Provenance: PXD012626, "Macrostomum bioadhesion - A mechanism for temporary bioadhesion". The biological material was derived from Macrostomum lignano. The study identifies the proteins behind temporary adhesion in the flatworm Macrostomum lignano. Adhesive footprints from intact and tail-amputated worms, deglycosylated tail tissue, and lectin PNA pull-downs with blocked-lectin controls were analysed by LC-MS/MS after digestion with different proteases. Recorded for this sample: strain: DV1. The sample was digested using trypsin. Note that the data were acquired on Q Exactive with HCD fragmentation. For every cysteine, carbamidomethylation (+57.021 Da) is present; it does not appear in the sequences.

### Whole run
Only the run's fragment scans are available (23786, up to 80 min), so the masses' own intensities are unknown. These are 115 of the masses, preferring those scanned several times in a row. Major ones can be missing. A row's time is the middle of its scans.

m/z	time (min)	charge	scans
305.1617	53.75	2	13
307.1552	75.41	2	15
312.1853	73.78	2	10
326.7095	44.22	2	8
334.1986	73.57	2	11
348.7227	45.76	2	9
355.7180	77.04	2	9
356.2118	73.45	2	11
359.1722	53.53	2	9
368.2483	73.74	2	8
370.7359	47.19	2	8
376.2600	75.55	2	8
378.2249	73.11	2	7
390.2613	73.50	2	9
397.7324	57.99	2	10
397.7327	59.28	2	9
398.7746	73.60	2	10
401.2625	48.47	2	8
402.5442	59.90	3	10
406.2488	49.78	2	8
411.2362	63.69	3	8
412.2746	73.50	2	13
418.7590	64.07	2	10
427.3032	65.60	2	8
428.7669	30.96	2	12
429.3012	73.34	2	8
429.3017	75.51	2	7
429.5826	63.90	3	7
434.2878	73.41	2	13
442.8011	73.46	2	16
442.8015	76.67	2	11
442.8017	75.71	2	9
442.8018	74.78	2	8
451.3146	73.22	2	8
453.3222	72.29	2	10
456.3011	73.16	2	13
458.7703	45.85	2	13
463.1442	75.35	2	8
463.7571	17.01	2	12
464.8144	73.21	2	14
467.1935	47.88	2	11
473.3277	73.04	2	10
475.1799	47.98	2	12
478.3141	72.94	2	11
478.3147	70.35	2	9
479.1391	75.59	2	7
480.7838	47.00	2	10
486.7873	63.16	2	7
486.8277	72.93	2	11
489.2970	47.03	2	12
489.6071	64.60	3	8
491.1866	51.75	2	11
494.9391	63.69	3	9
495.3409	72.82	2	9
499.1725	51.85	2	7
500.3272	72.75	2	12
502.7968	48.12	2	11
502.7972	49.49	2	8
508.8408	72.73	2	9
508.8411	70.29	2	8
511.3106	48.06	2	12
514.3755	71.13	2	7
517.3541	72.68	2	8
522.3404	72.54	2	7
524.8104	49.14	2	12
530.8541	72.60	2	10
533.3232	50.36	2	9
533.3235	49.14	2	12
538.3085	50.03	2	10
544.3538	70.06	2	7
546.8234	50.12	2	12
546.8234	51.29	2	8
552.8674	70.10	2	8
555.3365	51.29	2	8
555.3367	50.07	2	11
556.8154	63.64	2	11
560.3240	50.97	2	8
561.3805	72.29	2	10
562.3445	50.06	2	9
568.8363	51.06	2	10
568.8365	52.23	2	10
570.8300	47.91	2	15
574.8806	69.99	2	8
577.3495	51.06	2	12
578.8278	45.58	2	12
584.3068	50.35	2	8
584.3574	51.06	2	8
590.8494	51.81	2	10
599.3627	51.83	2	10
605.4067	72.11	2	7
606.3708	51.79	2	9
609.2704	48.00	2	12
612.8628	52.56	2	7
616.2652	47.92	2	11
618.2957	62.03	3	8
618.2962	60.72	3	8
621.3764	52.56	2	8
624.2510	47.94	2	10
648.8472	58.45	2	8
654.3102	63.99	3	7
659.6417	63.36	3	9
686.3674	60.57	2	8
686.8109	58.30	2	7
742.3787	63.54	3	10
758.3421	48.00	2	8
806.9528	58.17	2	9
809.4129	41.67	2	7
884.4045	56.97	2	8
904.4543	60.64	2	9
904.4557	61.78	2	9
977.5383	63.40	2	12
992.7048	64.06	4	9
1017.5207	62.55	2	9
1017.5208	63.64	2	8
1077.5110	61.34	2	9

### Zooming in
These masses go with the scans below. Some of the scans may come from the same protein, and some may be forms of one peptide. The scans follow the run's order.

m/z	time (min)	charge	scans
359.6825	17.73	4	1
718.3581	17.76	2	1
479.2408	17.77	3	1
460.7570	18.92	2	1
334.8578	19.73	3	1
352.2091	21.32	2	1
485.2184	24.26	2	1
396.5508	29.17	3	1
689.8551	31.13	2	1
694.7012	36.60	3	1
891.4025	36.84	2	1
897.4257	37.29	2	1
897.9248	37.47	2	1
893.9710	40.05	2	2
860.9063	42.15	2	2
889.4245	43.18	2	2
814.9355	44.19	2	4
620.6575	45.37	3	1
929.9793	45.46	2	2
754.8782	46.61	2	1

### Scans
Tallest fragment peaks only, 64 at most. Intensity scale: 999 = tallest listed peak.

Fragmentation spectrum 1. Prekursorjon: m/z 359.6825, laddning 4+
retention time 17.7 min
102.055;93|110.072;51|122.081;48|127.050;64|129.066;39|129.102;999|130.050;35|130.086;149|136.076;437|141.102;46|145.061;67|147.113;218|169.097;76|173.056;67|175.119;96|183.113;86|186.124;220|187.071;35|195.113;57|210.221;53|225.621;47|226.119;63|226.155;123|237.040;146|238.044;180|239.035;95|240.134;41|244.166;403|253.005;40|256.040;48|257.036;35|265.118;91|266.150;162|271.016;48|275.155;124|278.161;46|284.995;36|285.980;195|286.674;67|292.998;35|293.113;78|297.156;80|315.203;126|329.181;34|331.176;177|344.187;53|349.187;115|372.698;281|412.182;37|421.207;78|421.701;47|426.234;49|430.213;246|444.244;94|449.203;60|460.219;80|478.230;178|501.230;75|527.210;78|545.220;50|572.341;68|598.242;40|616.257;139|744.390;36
Peak annotations: 102.055 = imm E | 129.102 = y1-H2O+ | 130.086 = y1-NH3+ | 136.076 = imm Y | 145.061 = int DG-CO | 147.113 = y1+ | 169.097 = b2-NH3+ | 173.056 = int DG | 186.124 = b2+ | 226.155 = y2-H2O+ | 244.166 = y2+ | 265.118 = int YE-CO | 278.161 = y5-NH3++ | 286.674 = y5++ | 293.113 = int YE | 315.203 = y3+ | 329.181 = int KEA | 331.176 = b3-H2O+ | 344.187 = y6++ | 349.187 = b3+ | 372.698 = y7++ | 421.207 = y8-H2O++ | 421.701 = y8-NH3++ | 426.234 = y4-H2O+ | 430.213 = y8++ | 444.244 = y4+ | 460.219 = b4-H2O+ | 478.230 = b4+ | 572.341 = y5+ | 744.390 = y7+
Peptide candidates:
1) GKYEVDGDKEAPK, probability 99%

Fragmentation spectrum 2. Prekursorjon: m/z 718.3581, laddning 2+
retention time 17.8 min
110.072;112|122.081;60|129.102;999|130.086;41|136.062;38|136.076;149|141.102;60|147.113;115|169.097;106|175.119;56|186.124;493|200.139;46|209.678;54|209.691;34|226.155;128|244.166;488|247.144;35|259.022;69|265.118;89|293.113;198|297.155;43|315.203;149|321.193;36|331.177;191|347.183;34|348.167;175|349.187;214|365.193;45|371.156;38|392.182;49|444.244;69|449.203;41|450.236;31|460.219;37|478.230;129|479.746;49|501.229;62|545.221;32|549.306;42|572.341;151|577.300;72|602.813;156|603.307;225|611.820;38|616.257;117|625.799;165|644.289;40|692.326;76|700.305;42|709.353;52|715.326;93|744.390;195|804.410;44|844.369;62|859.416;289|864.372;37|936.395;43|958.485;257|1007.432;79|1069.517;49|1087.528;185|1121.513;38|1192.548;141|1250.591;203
The same neutral mass as scan 1, at another charge and at about the same time. Shared peaks include that scan's b3+, b4+, y1+, y2+, y3+, y4+, y5+ and y7+.
Peak annotations: 129.102 = y1-H2O+ | 130.086 = y1-NH3+ | 136.076 = imm Y | 147.113 = y1+ | 169.097 = b2-NH3+ | 186.124 = b2+ | 226.155 = y2-H2O+ | 244.166 = y2+ | 265.118 = int YE-CO | 293.113 = int YE | 315.203 = y3+ | 321.193 = a3+ | 331.177 = b3-H2O+ | 349.187 = b3+ | 392.182 = int YEV | 444.244 = y4+ | 450.236 = a4+ | 460.219 = b4-H2O+ | 478.230 = b4+ | 479.746 = y9++ | 549.306 = a5+ | 572.341 = y5+ | 577.300 = b5+ | 625.799 = y11++ | 692.326 = b6+ | 709.353 = prec-H2O++ | 744.390 = y7+ | 859.416 = y8+ | 864.372 = b8+ | 958.485 = y9+ | 1069.517 = y10-H2O+ | 1087.528 = y10+ | 1121.513 = b10+ | 1192.548 = b11+ | 1250.591 = y11+
Peptide candidates:
1) GKYEVDGDKEAPK, probability 99%

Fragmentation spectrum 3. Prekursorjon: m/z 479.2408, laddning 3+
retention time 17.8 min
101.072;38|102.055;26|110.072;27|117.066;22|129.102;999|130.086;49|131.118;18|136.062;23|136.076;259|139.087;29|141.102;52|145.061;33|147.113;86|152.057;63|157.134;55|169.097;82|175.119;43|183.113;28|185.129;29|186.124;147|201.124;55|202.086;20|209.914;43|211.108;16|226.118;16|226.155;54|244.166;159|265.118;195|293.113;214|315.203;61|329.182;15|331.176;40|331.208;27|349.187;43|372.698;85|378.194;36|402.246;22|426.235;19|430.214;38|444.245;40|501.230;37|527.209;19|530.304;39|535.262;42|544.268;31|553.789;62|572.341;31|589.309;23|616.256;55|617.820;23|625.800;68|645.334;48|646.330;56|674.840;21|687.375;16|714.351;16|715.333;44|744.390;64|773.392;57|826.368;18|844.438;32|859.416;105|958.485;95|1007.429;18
The same neutral mass as scan 1, in a different charge state and at about the same time. Shared peaks include that scan's y1+, y2+, y3+, y4+, y5+, y7+, y7++ and y8++.
Peak annotations: 102.055 = imm E | 129.102 = y1-H2O+ | 130.086 = y1-NH3+ | 136.076 = imm Y | 147.113 = y1+ | 169.097 = b2-NH3+ | 186.124 = b2+ | 226.155 = y2-H2O+ | 244.166 = y2+ | 315.203 = y3+ | 329.182 = int KEA | 331.176 = b3-H2O+ | 349.187 = b3+ | 372.698 = y7++ | 426.235 = y4-H2O+ | 430.214 = y8++ | 444.245 = y4+ | 535.262 = y10-H2O++ | 544.268 = y10++ | 572.341 = y5+ | 625.800 = y11++ | 744.390 = y7+ | 859.416 = y8+ | 958.485 = y9+
Peptide candidates:
1) GKYEVDGDKEAPK, probability 99%

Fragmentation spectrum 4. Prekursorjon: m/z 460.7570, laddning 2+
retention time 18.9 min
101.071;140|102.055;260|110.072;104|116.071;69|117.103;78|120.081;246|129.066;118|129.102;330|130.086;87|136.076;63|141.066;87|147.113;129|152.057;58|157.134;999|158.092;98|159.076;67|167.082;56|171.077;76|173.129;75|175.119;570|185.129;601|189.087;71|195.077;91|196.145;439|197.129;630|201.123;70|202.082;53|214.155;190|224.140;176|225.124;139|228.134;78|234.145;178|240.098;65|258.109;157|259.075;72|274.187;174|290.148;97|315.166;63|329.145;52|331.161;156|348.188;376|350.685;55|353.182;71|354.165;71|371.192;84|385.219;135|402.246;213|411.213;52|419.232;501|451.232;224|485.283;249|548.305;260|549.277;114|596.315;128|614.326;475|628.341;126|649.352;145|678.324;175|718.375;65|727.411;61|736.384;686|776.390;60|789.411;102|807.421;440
Peak annotations: 129.102 = y1-H2O+ | 130.086 = y1-NH3+ | 147.113 = y1+ | 157.134 = a2+ | 185.129 = b2+ | 234.145 = y2+ | 315.166 = int SLN | 331.161 = y3-NH3+ | 348.188 = y3+ | 548.305 = y5+ | 649.352 = y6+ | 718.375 = y7-H2O+ | 736.384 = y7+ | 789.411 = y8-H2O+ | 807.421 = y8+
Peptide candidates:
1) IASTSLNSK, probability 99%

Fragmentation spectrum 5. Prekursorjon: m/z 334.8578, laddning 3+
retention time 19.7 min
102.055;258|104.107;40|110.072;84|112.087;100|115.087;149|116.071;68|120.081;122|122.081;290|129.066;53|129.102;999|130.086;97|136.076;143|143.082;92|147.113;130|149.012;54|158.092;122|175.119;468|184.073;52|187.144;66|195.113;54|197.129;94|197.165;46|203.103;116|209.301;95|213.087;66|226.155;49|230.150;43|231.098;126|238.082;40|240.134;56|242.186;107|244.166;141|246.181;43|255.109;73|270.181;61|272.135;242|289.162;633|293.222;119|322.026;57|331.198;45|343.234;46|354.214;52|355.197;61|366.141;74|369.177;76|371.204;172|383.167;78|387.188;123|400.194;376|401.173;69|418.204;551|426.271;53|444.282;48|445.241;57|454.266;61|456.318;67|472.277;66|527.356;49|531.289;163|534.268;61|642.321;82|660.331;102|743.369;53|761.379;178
Peak annotations: 102.055 = imm E | 112.087 = imm R-NH3 | 158.092 = y1-NH3+ | 175.119 = y1+ | 203.103 = int TE-CO | 213.087 = int TE-H2O | 230.150 = int KT | 231.098 = int TE | 242.186 = b2+ | 272.135 = y2-NH3+ | 289.162 = y2+ | 343.234 = b3+ | 400.194 = y3-H2O+ | 418.204 = y3+ | 444.282 = a4+ | 445.241 = y7++ | 454.266 = b4-H2O+ | 472.277 = b4+ | 531.289 = y4+ | 642.321 = y5-H2O+ | 660.331 = y5+ | 743.369 = y6-H2O+ | 761.379 = y6+
Peptide candidates:
1) LKTELENR, probability 99%

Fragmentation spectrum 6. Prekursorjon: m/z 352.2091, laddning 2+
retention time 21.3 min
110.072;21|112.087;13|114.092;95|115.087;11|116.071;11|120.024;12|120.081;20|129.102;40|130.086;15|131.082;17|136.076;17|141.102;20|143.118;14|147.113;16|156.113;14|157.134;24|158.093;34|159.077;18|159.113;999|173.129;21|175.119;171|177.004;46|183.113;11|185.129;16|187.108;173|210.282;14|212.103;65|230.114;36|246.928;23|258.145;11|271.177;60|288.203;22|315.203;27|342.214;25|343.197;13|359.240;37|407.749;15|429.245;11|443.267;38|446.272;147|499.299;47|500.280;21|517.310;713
Peak annotations: 112.087 = imm R-NH3 | 131.082 = int AS-CO | 157.134 = int AI-CO | 158.093 = y1-NH3+ | 159.077 = int AS | 159.113 = a2+ | 175.119 = y1+ | 185.129 = int AI | 187.108 = b2+ | 212.103 = int ASA-H2O | 230.114 = int ASA | 258.145 = b3+ | 271.177 = y2-NH3+ | 288.203 = y2+ | 342.214 = y3-NH3+ | 343.197 = int ASAI | 359.240 = y3+ | 429.245 = y4-NH3+ | 446.272 = y4+ | 499.299 = y5-H2O+ | 500.280 = y5-NH3+ | 517.310 = y5+
Peptide candidates:
1) SVASAIR, probability 98%

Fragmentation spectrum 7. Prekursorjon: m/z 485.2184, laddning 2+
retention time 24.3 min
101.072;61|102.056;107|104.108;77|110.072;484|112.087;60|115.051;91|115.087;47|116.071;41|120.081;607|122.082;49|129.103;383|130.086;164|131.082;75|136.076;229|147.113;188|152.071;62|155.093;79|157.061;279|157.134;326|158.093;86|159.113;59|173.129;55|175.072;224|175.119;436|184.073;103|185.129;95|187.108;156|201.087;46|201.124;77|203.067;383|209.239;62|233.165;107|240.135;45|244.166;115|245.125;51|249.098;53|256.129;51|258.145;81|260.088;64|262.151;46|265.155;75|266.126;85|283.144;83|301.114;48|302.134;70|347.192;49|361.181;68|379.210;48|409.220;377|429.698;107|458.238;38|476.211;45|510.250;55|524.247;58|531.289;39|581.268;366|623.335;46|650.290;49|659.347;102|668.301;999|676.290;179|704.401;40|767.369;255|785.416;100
Peak annotations: 112.087 = imm R-NH3 | 120.081 = imm F | 158.093 = y1-NH3+ | 159.113 = int VS-CO | 175.072 = a2+ | 175.119 = y1+ | 187.108 = int VS | 203.067 = b2+ | 245.125 = y2-NH3+ | 260.088 = int SGD | 262.151 = y2+ | 302.134 = b3+ | 409.220 = y3+ | 476.211 = prec-H2O++ | 524.247 = y4+ | 581.268 = y5+ | 650.290 = y6-H2O+ | 668.301 = y6+ | 767.369 = y7+
Peptide candidates:
1) SDVSGDFSR, probability 99%

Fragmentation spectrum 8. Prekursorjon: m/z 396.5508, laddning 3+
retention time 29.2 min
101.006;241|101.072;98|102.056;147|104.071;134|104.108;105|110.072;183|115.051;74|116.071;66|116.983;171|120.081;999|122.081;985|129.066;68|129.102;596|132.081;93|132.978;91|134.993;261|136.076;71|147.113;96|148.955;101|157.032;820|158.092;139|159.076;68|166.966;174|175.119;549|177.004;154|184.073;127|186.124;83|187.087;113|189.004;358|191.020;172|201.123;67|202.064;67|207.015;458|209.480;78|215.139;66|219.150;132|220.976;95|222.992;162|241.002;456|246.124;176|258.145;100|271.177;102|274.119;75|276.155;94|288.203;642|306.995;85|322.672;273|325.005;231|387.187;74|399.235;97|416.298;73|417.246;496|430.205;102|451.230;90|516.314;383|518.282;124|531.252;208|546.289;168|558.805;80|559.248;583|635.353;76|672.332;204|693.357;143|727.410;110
Peak annotations: 102.056 = imm E | 158.092 = b3++ | 159.076 = b2+ | 175.119 = y1+ | 271.177 = y2-NH3+ | 288.203 = y2+ | 399.235 = y3-H2O+ | 417.246 = y3+ | 430.205 = b4+ | 516.314 = y4+ | 531.252 = a5+ | 558.805 = y9++ | 559.248 = b5+ | 672.332 = b6+
Peptide candidates:
1) ASRDEIVELR, probability 99%

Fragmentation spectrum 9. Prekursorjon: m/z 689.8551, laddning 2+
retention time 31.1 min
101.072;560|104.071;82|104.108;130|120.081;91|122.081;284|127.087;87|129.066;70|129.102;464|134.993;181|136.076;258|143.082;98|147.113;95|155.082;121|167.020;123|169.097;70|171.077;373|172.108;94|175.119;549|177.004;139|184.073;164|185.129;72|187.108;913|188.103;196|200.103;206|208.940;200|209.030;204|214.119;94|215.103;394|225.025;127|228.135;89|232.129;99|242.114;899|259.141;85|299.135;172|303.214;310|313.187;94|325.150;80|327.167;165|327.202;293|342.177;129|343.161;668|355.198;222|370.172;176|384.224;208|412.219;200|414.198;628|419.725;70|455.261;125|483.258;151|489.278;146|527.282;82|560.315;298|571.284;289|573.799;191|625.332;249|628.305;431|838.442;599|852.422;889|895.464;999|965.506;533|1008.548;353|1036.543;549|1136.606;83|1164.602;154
Peak annotations: 101.072 = imm Q | 136.076 = imm Y | 175.119 = y1+ | 187.108 = a2+ | 215.103 = b2+ | 303.214 = y2+ | 313.187 = int QAL | 325.150 = b3-H2O+ | 343.161 = b3+ | 414.198 = b4+ | 483.258 = y8++ | 489.278 = y4+ | 527.282 = b5+ | 560.315 = y5+ | 573.799 = y10-H2O++ | 852.422 = y7+ | 965.506 = y8+ | 1036.543 = y9+ | 1164.602 = y10+
Peptide candidates:
1) DVQALYEAGEKR, probability 99%

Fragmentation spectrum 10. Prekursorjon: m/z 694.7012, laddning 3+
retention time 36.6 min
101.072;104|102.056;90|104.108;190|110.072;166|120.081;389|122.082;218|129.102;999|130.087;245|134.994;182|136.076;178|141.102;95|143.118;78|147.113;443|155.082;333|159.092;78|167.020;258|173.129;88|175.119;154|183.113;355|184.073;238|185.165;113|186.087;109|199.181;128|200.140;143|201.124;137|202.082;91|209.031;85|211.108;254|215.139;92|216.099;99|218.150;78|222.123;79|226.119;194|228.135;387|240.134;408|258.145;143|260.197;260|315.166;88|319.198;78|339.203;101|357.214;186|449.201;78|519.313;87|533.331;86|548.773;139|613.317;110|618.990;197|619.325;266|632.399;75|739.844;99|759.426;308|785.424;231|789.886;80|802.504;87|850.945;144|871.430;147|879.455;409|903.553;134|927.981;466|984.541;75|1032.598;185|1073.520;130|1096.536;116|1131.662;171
Peak annotations: 101.072 = imm Q | 102.056 = imm E | 120.081 = imm F | 129.102 = y1-H2O+ | 130.087 = y1-NH3+ | 147.113 = y1+ | 200.140 = a2+ | 211.108 = b2-NH3+ | 215.139 = y4-NH3++ | 228.135 = b2+ | 260.197 = y2+ | 533.331 = y5+ | 613.317 = int PESSVI | 618.990 = y17+++ | 619.325 = y17+++ M+1 | 759.426 = y7+ | 785.424 = y14++ | 850.945 = y15++ | 879.455 = y16++ | 927.981 = y17++ | 984.541 = y9+
Peptide candidates:
1) LNPGMGFRPQPQPESSVIK, probability 99%

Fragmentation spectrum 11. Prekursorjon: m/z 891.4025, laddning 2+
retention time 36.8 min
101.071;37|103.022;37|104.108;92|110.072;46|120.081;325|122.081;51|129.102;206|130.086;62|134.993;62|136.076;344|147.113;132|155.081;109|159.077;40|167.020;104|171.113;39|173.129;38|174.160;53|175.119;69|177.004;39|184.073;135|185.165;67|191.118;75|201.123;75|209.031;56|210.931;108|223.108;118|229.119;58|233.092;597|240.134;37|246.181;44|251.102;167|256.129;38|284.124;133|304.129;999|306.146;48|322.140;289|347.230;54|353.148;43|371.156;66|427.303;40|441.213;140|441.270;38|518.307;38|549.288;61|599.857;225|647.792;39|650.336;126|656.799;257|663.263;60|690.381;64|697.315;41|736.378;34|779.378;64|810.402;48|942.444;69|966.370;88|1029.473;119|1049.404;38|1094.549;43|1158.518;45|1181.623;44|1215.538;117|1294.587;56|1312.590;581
Peak annotations: 120.081 = imm F | 129.102 = y1-H2O+ | 130.086 = y1-NH3+ | 136.076 = imm Y | 147.113 = y1+ | 155.081 = int PG | 159.077 = int SA | 173.129 = int TV-CO | 201.123 = int TV | 223.108 = a2+ | 233.092 = b2-H2O+ | 246.181 = y2+ | 251.102 = b2+ | 284.124 = int PGE | 304.129 = b3-H2O+ | 306.146 = int SAF | 322.140 = b3+ | 347.230 = y3+ | 371.156 = int PGES | 549.288 = y5+ | 647.792 = y12-H2O++ | 650.336 = y6+ | 656.799 = y12++ | 663.263 = int PGESYE | 779.378 = y7+ | 942.444 = y8+ | 1029.473 = y9+ | 1158.518 = y10+ | 1215.538 = y11+ | 1294.587 = y12-H2O+ | 1312.590 = y12+
Peptide candidates:
1) YSAFPGESYETSDTVK at M+1, probability 99%

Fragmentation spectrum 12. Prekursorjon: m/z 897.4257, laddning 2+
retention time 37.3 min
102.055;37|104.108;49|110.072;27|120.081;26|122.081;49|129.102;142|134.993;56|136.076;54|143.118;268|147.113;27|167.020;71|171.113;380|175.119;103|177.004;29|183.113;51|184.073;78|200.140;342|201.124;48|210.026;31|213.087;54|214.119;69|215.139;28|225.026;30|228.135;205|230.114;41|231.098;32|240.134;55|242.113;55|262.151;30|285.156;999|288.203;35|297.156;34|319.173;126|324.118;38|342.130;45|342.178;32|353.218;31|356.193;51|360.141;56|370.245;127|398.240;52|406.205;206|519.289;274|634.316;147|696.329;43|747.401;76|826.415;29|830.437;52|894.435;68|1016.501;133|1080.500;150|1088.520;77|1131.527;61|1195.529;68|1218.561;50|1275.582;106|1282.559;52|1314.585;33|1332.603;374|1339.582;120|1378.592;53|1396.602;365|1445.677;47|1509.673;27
Peak annotations: 102.055 = imm E | 143.118 = a2+ | 171.113 = b2+ | 175.119 = y1+ | 183.113 = int LS-H2O | 200.140 = int NI-CO | 201.124 = int LS | 214.119 = int VN | 228.135 = int NI | 262.151 = y2+ | 285.156 = b3+ | 319.173 = y3+ | 342.178 = int NIGG | 370.245 = a4+ | 398.240 = b4+ | 406.205 = y4+ | 519.289 = y5+ | 634.316 = y6+ | 696.329 = b8-H2O+ | 747.401 = y7+ | 830.437 = y8-CH4SO+ | 894.435 = y8+ | 1016.501 = y10-CH4SO+ | 1080.500 = y10+ | 1131.527 = y11-CH4SO+ | 1195.529 = y11+ | 1218.561 = y12-CH4SO+ | 1275.582 = y13-CH4SO+ | 1282.559 = y12+ | 1332.603 = y14-CH4SO+ | 1339.582 = y13+ | 1378.592 = y14-H2O+ | 1396.602 = y14+
Peptide candidates:
1) AVNIGGSDGEM(ox)LDLSGSR, probability 99%

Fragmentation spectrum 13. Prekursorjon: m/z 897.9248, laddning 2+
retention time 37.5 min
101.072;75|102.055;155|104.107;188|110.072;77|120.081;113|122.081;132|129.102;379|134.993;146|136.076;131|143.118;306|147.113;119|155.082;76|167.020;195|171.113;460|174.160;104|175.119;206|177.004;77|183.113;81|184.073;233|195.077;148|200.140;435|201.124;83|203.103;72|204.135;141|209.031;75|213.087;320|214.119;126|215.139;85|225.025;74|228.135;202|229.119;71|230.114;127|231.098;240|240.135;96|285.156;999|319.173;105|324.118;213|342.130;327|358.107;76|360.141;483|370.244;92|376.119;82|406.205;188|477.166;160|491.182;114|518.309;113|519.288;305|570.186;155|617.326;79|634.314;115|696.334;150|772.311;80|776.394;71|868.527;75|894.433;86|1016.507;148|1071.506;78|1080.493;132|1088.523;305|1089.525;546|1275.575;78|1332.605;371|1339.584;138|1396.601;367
Peak annotations: 102.055 = imm E | 143.118 = a2+ | 171.113 = b2+ | 175.119 = y1+ | 228.135 = int IGG | 285.156 = b3+ | 319.173 = y3+ | 406.205 = y4+ | 519.288 = y5+ | 634.314 = y6+ | 696.334 = b8-H2O+ | 894.433 = y8+ | 1016.507 = y10-CH4SO+ | 1080.493 = y10+ | 1275.575 = y13-CH4SO+ | 1332.605 = y14-CH4SO+ | 1339.584 = y13+ | 1396.601 = y14+
Peptide candidates:
1) AVNIGGSDGEM(ox)LDLSGSR at M+1, probability 99%

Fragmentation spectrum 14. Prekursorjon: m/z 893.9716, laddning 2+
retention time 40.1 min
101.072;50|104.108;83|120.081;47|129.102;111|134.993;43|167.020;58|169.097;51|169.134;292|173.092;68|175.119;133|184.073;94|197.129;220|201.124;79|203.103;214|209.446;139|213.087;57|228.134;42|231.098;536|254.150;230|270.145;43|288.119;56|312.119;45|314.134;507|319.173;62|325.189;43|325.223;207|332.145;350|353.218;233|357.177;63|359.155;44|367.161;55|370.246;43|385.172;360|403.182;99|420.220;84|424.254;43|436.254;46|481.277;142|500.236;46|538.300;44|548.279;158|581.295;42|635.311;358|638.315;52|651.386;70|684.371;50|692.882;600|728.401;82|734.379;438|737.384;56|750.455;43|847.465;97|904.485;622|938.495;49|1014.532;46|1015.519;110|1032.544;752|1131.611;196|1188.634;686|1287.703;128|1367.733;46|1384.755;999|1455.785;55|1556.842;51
Peak annotations: 101.072 = imm Q | 169.097 = int AP | 169.134 = int PV-CO | 173.092 = int TA | 175.119 = y1+ | 197.129 = int PV | 203.103 = a2+ | 213.087 = b2-H2O+ | 228.134 = int VQ | 231.098 = b2+ | 254.150 = int PVG | 270.145 = int TAP | 314.134 = b3-H2O+ | 319.173 = y3+ | 325.189 = int APVG | 332.145 = b3+ | 353.218 = int PVGV | 385.172 = b4-H2O+ | 403.182 = b4+ | 420.220 = y4+ | 481.277 = int PVGVQ | 500.236 = b5+ | 538.300 = int PVGVQG | 548.279 = y6+ | 581.295 = b6-H2O+ | 635.311 = y7+ | 638.315 = b7-H2O+ | 684.371 = y15-NH3++ | 692.882 = y15++ | 728.401 = y16++ | 734.379 = y8+ | 737.384 = b8-H2O+ | 847.465 = y9+ | 904.485 = y10+ | 1014.532 = y11-H2O+ | 1015.519 = y11-NH3+ | 1032.544 = y11+ | 1131.611 = y12+ | 1188.634 = y13+ | 1287.703 = y14+ | 1384.755 = y15+ | 1455.785 = y16+ | 1556.842 = y17+
Peptide candidates:
1) TETAPVGVQGIVSGATGSR, probability 99%

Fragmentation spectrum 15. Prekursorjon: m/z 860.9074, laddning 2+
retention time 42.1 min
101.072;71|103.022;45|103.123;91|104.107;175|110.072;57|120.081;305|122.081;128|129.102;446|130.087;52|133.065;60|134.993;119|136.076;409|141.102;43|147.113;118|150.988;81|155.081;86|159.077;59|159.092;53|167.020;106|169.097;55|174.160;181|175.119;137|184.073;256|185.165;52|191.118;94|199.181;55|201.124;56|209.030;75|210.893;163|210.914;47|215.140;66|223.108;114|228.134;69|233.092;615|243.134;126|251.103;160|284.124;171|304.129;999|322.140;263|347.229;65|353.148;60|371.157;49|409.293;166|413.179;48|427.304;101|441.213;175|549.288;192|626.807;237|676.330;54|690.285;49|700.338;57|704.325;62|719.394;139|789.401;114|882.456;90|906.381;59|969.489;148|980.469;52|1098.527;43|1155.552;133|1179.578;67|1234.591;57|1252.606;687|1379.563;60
Peak annotations: 120.081 = imm F | 129.102 = y1-H2O+ | 130.087 = y1-NH3+ | 136.076 = imm Y | 147.113 = y1+ | 155.081 = int PG | 159.077 = int SA | 201.124 = int IS | 223.108 = a2+ | 233.092 = b2-H2O+ | 251.103 = b2+ | 284.124 = int PGE | 304.129 = b3-H2O+ | 322.140 = b3+ | 347.229 = y3+ | 371.157 = int PGES | 549.288 = y5+ | 626.807 = y12++ | 700.338 = y13++ | 719.394 = y7+ | 882.456 = y8+ | 969.489 = y9+ | 1098.527 = y10+ | 1155.552 = y11+ | 1234.591 = y12-H2O+ | 1252.606 = y12+
Peptide candidates:
1) YSAFPGESYGISDTVK, probability 99%

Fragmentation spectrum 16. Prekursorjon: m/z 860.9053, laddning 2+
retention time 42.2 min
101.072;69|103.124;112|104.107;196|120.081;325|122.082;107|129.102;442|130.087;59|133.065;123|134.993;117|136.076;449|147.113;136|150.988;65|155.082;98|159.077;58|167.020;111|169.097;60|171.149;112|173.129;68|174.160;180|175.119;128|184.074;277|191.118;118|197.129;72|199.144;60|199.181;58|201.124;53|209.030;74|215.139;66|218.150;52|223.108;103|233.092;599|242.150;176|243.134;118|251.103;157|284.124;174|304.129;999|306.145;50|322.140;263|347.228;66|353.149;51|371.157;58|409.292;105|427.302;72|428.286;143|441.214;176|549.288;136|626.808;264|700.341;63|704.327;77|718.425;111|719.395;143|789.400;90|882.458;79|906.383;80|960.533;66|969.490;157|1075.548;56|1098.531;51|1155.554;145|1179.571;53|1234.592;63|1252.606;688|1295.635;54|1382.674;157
The same precursor as scan 15 and at about the same time. The peaks in common include that scan's y7+, y8+, y9+, y10+, y11+, y12+, y12++ and y13++.
Peak annotations: 120.081 = imm F | 129.102 = y1-H2O+ | 130.087 = y1-NH3+ | 136.076 = imm Y | 147.113 = y1+ | 155.082 = int PG | 159.077 = int SA | 173.129 = int IS-CO | 201.124 = int IS | 223.108 = a2+ | 233.092 = b2-H2O+ | 251.103 = b2+ | 284.124 = int PGE | 304.129 = b3-H2O+ | 306.145 = int SAF | 322.140 = b3+ | 347.228 = y3+ | 371.157 = int PGES | 549.288 = y5+ | 626.808 = y12++ | 700.341 = y13++ | 719.395 = y7+ | 882.458 = y8+ | 969.490 = y9+ | 1098.531 = y10+ | 1155.554 = y11+ | 1234.592 = y12-H2O+ | 1252.606 = y12+
Peptide candidates:
1) YSAFPGESYGISDTVK, probability 99%

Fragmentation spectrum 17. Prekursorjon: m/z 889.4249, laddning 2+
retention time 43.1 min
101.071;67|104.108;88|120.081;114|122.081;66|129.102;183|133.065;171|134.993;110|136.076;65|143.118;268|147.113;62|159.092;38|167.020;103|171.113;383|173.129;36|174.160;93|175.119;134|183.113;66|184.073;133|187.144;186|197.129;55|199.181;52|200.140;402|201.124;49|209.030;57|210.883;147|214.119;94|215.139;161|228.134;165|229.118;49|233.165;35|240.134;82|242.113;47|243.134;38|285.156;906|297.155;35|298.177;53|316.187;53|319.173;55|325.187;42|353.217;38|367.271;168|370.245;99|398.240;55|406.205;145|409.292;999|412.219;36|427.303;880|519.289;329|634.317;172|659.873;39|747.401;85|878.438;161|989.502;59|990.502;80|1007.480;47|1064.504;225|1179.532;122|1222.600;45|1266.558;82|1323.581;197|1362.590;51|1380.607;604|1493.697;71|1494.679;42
Relative to scan 12, the neutral mass is about 16.00 Da lighter. The peaks in common include that scan's b3+, b4+, y1+, y3+, y4+, y5+, y6+ and y7+. Moved by the same mass: that scan's y8+ to 878.438, y10+ to 1064.504, y11+ to 1179.532, y12+ to 1266.558, y13+ to 1323.581.
Peak annotations: 143.118 = a2+ | 171.113 = b2+ | 173.129 = int LS-CO | 175.119 = y1+ | 183.113 = int LS-H2O | 200.140 = int NI-CO | 201.124 = int LS | 214.119 = int VN | 228.134 = int NI | 229.118 = int LD | 285.156 = b3+ | 319.173 = y3+ | 370.245 = a4+ | 398.240 = b4+ | 406.205 = y4+ | 519.289 = y5+ | 634.317 = y6+ | 747.401 = y7+ | 878.438 = y8+ | 1007.480 = y9+ | 1064.504 = y10+ | 1179.532 = y11+ | 1266.558 = y12+ | 1323.581 = y13+ | 1362.590 = y14-H2O+ | 1380.607 = y14+ | 1493.697 = y15+
Peptide candidates:
1) AVNIGGSDGEMLDLSGSR, probability 99%

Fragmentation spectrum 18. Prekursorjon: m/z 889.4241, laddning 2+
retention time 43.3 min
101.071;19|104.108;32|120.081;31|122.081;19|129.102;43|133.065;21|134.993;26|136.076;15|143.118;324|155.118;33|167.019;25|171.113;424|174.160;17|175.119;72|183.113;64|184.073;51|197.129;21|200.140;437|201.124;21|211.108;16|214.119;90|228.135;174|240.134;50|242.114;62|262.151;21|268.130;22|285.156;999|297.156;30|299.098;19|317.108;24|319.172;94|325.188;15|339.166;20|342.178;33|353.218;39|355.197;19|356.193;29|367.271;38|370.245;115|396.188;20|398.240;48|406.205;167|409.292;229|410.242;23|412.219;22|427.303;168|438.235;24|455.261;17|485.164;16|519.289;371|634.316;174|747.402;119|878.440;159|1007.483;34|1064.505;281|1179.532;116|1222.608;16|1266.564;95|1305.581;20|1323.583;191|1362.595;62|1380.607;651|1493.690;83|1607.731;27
Same precursor as scan 17 and at about the same time. Recurring here: that scan's y8+, y9+, y10+, y11+, y12+, y13+, y14+ and y15+.
Peak annotations: 143.118 = a2+ | 171.113 = b2+ | 175.119 = y1+ | 183.113 = int LS-H2O | 200.140 = int NI-CO | 201.124 = int LS | 214.119 = int VN | 228.135 = int NI | 262.151 = y2+ | 268.130 = b3-NH3+ | 285.156 = b3+ | 317.108 = int GGSD | 319.172 = y3+ | 342.178 = int NIGG | 370.245 = a4+ | 398.240 = b4+ | 406.205 = y4+ | 438.235 = b5-NH3+ | 455.261 = b5+ | 519.289 = y5+ | 634.316 = y6+ | 747.402 = y7+ | 878.440 = y8+ | 1007.483 = y9+ | 1064.505 = y10+ | 1179.532 = y11+ | 1266.564 = y12+ | 1305.581 = y13-H2O+ | 1323.583 = y13+ | 1362.595 = y14-H2O+ | 1380.607 = y14+ | 1493.690 = y15+ | 1607.731 = y16+
Peptide candidates:
1) AVNIGGSDGEMLDLSGSR, probability 99%

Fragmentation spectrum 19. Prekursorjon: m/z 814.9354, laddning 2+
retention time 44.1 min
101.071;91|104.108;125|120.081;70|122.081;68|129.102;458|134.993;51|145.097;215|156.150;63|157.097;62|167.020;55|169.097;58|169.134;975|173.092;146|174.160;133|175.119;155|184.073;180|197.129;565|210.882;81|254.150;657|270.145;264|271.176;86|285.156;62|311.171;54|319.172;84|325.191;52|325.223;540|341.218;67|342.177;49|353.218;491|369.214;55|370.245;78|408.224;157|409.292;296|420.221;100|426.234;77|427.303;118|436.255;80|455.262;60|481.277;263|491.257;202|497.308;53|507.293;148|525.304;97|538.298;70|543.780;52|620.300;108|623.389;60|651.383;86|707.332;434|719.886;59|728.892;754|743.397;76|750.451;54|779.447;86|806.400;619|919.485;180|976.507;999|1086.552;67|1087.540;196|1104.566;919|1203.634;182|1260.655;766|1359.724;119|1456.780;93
Peak annotations: 101.071 = imm Q | 129.102 = int VG-CO | 145.097 = a2+ | 157.097 = int VG | 169.097 = int AP | 169.134 = int PV-CO | 173.092 = b2+ | 175.119 = y1+ | 197.129 = int PV | 254.150 = int PVG | 270.145 = b3+ | 285.156 = int GVQ | 319.172 = y3+ | 341.218 = a4+ | 342.177 = int GVQG | 353.218 = int PVGV | 369.214 = b4+ | 408.224 = b5-H2O+ | 420.221 = y4+ | 426.234 = b5+ | 481.277 = int PVGVQ | 491.257 = y5+ | 497.308 = a6+ | 507.293 = b6-H2O+ | 525.304 = b6+ | 538.298 = int PVGVQG | 543.780 = y11-H2O++ | 620.300 = y6+ | 707.332 = y7+ | 719.886 = y15-H2O++ | 728.892 = y15++ | 806.400 = y8+ | 919.485 = y9+ | 976.507 = y10+ | 1086.552 = y11-H2O+ | 1087.540 = y11-NH3+ | 1104.566 = y11+ | 1203.634 = y12+ | 1260.655 = y13+ | 1359.724 = y14+ | 1456.780 = y15+
Peptide candidates:
1) TAPVGVQGIVSEATGSR, probability 99%

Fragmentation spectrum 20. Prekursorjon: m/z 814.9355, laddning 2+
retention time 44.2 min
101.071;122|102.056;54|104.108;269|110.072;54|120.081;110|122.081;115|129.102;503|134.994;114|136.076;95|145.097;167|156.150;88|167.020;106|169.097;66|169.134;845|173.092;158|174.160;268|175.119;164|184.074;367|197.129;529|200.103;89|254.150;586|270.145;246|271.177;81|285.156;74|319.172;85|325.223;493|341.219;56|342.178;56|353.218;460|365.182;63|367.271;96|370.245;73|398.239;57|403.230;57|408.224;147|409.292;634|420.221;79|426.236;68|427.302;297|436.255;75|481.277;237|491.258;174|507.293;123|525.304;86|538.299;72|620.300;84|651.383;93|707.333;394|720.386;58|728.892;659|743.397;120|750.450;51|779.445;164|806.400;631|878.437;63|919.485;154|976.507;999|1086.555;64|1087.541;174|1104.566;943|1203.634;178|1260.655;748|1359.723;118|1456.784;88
The same precursor as scan 19 and at about the same time. Shared peaks include scan 19's y9+, y10+, y11+, y12+, y13+, y14+, y15+ and y15++.
Peak annotations: 101.071 = imm Q | 102.056 = imm E | 145.097 = a2+ | 169.097 = int AP | 169.134 = int PV-CO | 173.092 = b2+ | 175.119 = y1+ | 197.129 = int PV | 254.150 = int PVG | 270.145 = b3+ | 285.156 = int GVQ | 319.172 = y3+ | 342.178 = int GVQG | 353.218 = int PVGV | 398.239 = a5+ | 408.224 = b5-H2O+ | 420.221 = y4+ | 426.236 = b5+ | 481.277 = int PVGVQ | 491.258 = y5+ | 507.293 = b6-H2O+ | 525.304 = b6+ | 538.299 = int PVGVQG | 620.300 = y6+ | 707.333 = y7+ | 720.386 = y15-NH3++ | 728.892 = y15++ | 806.400 = y8+ | 919.485 = y9+ | 976.507 = y10+ | 1086.555 = y11-H2O+ | 1087.541 = y11-NH3+ | 1104.566 = y11+ | 1203.634 = y12+ | 1260.655 = y13+ | 1359.723 = y14+ | 1456.784 = y15+
Peptide candidates:
1) TAPVGVQGIVSEATGSR, probability 99%

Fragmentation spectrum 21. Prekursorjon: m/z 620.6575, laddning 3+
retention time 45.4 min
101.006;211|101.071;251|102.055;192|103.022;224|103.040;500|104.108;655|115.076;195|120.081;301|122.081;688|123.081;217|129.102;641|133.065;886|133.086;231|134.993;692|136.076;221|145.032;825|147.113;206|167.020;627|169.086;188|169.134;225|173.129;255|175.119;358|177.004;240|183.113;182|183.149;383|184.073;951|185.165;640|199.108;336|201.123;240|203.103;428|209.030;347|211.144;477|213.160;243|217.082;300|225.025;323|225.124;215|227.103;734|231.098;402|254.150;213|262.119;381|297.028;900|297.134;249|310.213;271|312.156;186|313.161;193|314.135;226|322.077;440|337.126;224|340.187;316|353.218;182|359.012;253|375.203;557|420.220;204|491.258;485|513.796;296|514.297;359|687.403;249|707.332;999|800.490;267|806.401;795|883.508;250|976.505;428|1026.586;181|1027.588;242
Peak annotations: 101.071 = imm Q | 102.055 = imm E | 175.119 = y1+ | 203.103 = a2+ | 231.098 = b2+ | 314.135 = b3-H2O+ | 420.220 = y4+ | 491.258 = y5+ | 707.332 = y7+ | 806.401 = y8+ | 976.505 = y10+
Peptide candidates:
1) TETAPVGVQGIVSEATGSR at M+1, probability 90%

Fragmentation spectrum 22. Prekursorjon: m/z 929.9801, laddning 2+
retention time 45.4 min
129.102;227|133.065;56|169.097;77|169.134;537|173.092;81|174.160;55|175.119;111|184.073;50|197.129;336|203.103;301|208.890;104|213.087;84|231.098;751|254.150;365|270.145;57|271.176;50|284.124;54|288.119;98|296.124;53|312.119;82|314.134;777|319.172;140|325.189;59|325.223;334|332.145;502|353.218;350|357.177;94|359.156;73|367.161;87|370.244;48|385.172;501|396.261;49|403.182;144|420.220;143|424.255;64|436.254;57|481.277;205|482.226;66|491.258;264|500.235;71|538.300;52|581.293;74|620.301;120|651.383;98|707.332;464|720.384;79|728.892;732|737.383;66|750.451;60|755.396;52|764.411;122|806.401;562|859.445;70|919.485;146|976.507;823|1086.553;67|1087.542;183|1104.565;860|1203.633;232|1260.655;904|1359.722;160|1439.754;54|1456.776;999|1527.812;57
Compared with scan 20, this peptide measures about 230.09 Da heavier. Shared peaks include scan 20's y9+, y10+, y11+, y12+, y13+, y14+, y15+ and y15++. Moved by the same mass: that scan's b2+ to 403.182 (b4+ here), b3+ to 500.235 (b5+ here), b6+ to 755.396 (b8+ here).
Peak annotations: 169.097 = int AP | 169.134 = int PV-CO | 173.092 = int TA | 175.119 = y1+ | 197.129 = int PV | 203.103 = a2+ | 213.087 = b2-H2O+ | 231.098 = b2+ | 254.150 = int PVG | 270.145 = int TAP | 288.119 = int SEA | 314.134 = b3-H2O+ | 319.172 = y3+ | 325.189 = int APVG | 332.145 = b3+ | 353.218 = int PVGV | 359.156 = int EATG | 385.172 = b4-H2O+ | 403.182 = b4+ | 420.220 = y4+ | 481.277 = int PVGVQ | 482.226 = b5-H2O+ | 491.258 = y5+ | 500.235 = b5+ | 538.300 = int PVGVQG | 581.293 = b6-H2O+ | 620.301 = y6+ | 707.332 = y7+ | 720.384 = y15-NH3++ | 728.892 = y15++ | 737.383 = b8-H2O+ | 755.396 = b8+ | 764.411 = y16++ | 806.401 = y8+ | 919.485 = y9+ | 976.507 = y10+ | 1086.553 = y11-H2O+ | 1087.542 = y11-NH3+ | 1104.565 = y11+ | 1203.633 = y12+ | 1260.655 = y13+ | 1359.722 = y14+ | 1456.776 = y15+ | 1527.812 = y16+
Peptide candidates:
1) TETAPVGVQGIVSEATGSR, probability 99%

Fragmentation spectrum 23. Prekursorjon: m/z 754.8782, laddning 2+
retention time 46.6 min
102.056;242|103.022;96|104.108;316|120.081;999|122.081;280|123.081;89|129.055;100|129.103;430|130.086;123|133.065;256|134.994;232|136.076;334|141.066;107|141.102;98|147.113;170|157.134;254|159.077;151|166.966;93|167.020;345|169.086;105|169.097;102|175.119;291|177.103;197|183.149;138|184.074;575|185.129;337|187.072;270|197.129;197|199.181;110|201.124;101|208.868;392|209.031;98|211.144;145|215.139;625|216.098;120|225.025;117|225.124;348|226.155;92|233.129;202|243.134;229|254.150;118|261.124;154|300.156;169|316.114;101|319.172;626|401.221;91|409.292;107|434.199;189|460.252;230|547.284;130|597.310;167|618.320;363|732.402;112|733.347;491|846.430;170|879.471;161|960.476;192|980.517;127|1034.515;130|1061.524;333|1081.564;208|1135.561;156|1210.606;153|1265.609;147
Peak annotations: none
Peptide candidates: unassigned
A peptide near this m/z would explain some peaks: ELGFTNIDAIDGSR, 2+, precursor 754.37. Ions: 175.119 = y1+ | 243.134 = b2+ | 300.156 = b3+ | 319.172 = y3+ | 434.199 = y4+ | 547.284 = y5+ | 618.320 = y6+ | 733.347 = y7+ | 846.430 = y8+ | 960.476 = y9+ | 1061.524 = y10+ | 1265.609 = y12+

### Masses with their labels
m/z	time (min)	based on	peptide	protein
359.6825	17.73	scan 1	GKYEVDGDKEAPK	Ion_trans_2 domain-containing protein (A0A1I8HUX9)
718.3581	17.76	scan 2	GKYEVDGDKEAPK	Ion_trans_2 domain-containing protein (A0A1I8HUX9)
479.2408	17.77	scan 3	GKYEVDGDKEAPK	Ion_trans_2 domain-containing protein (A0A1I8HUX9)
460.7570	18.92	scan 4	IASTSLNSK	T-complex protein 1 subunit delta (A0A1I8G011)
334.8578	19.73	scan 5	LKTELENR	LTD domain-containing protein (A0A267GXJ7)
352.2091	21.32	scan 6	SVASAIR	T-complex protein 1 subunit delta (A0A1I8G011)
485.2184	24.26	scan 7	SDVSGDFSR	Uncharacterized protein (A0A267GB27)
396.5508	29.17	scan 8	ASRDEIVELR	LTD domain-containing protein (A0A267GXJ7)
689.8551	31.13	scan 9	DVQALYEAGEKR	Uncharacterized protein (A0A267GB27)
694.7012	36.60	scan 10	LNPGMGFRPQPQPESSVIK	Ion_trans_2 domain-containing protein (A0A1I8HUX9)
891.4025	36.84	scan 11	YSAFPGESYETSDTVK at M+1	SH3_10 domain-containing protein (A0A1I8HNL6)
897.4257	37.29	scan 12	AVNIGGSDGEM(ox)LDLSGSR	SH3_10 domain-containing protein (A0A1I8HNL6)
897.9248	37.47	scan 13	AVNIGGSDGEM(ox)LDLSGSR at M+1	SH3_10 domain-containing protein (A0A1I8HNL6)
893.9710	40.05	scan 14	TETAPVGVQGIVSGATGSR	SH3_10 domain-containing protein (A0A1I8HNL6)
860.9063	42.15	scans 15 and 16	YSAFPGESYGISDTVK	SH3_10 domain-containing protein (A0A1I8HNL6)
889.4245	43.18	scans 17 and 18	AVNIGGSDGEMLDLSGSR	SH3_10 domain-containing protein (A0A1I8HNL6)
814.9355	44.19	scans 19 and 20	TAPVGVQGIVSEATGSR	SH3_10 domain-containing protein (A0A1I8HNL6)
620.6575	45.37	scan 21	TETAPVGVQGIVSEATGSR at M+1	SH3_10 domain-containing protein (A0A1I8HNL6)
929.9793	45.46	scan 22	TETAPVGVQGIVSEATGSR	SH3_10 domain-containing protein (A0A1I8HNL6)
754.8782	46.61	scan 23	unknown	-

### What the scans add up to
- Scans 1, 2, 3 and 10: 2 peptides of Ion_trans_2 domain-containing protein (A0A1I8HUX9). These scans cover residues 7-19 and 87-105 of its 623 residues.
- Scans 4 and 6: 2 peptides of T-complex protein 1 subunit delta (A0A1I8G011). These scans cover residues 38-44 and 161-169 of its 535 residues.
- Scans 5 and 8: 2 peptides of LTD domain-containing protein (BOX15_Mlig006039g1, A0A267GXJ7). These scans cover residues 288-295 and 385-394 of its 667 residues.
- Scans 7 and 9: 2 peptides of Uncharacterized protein (BOX15_Mlig017507g1, A0A267GB27). These scans cover residues 138-146 and 171-182 of its 315 residues.
- Scans 11, 12, 13, 14, 15, 16, 17, 18, 19, 20, 21 and 22: 6 peptides of SH3_10 domain-containing protein (A0A1I8HNL6). These scans cover residues 1539-1575, 1677-1695, 1782-1797 and 1920-1935 of its 2314 residues.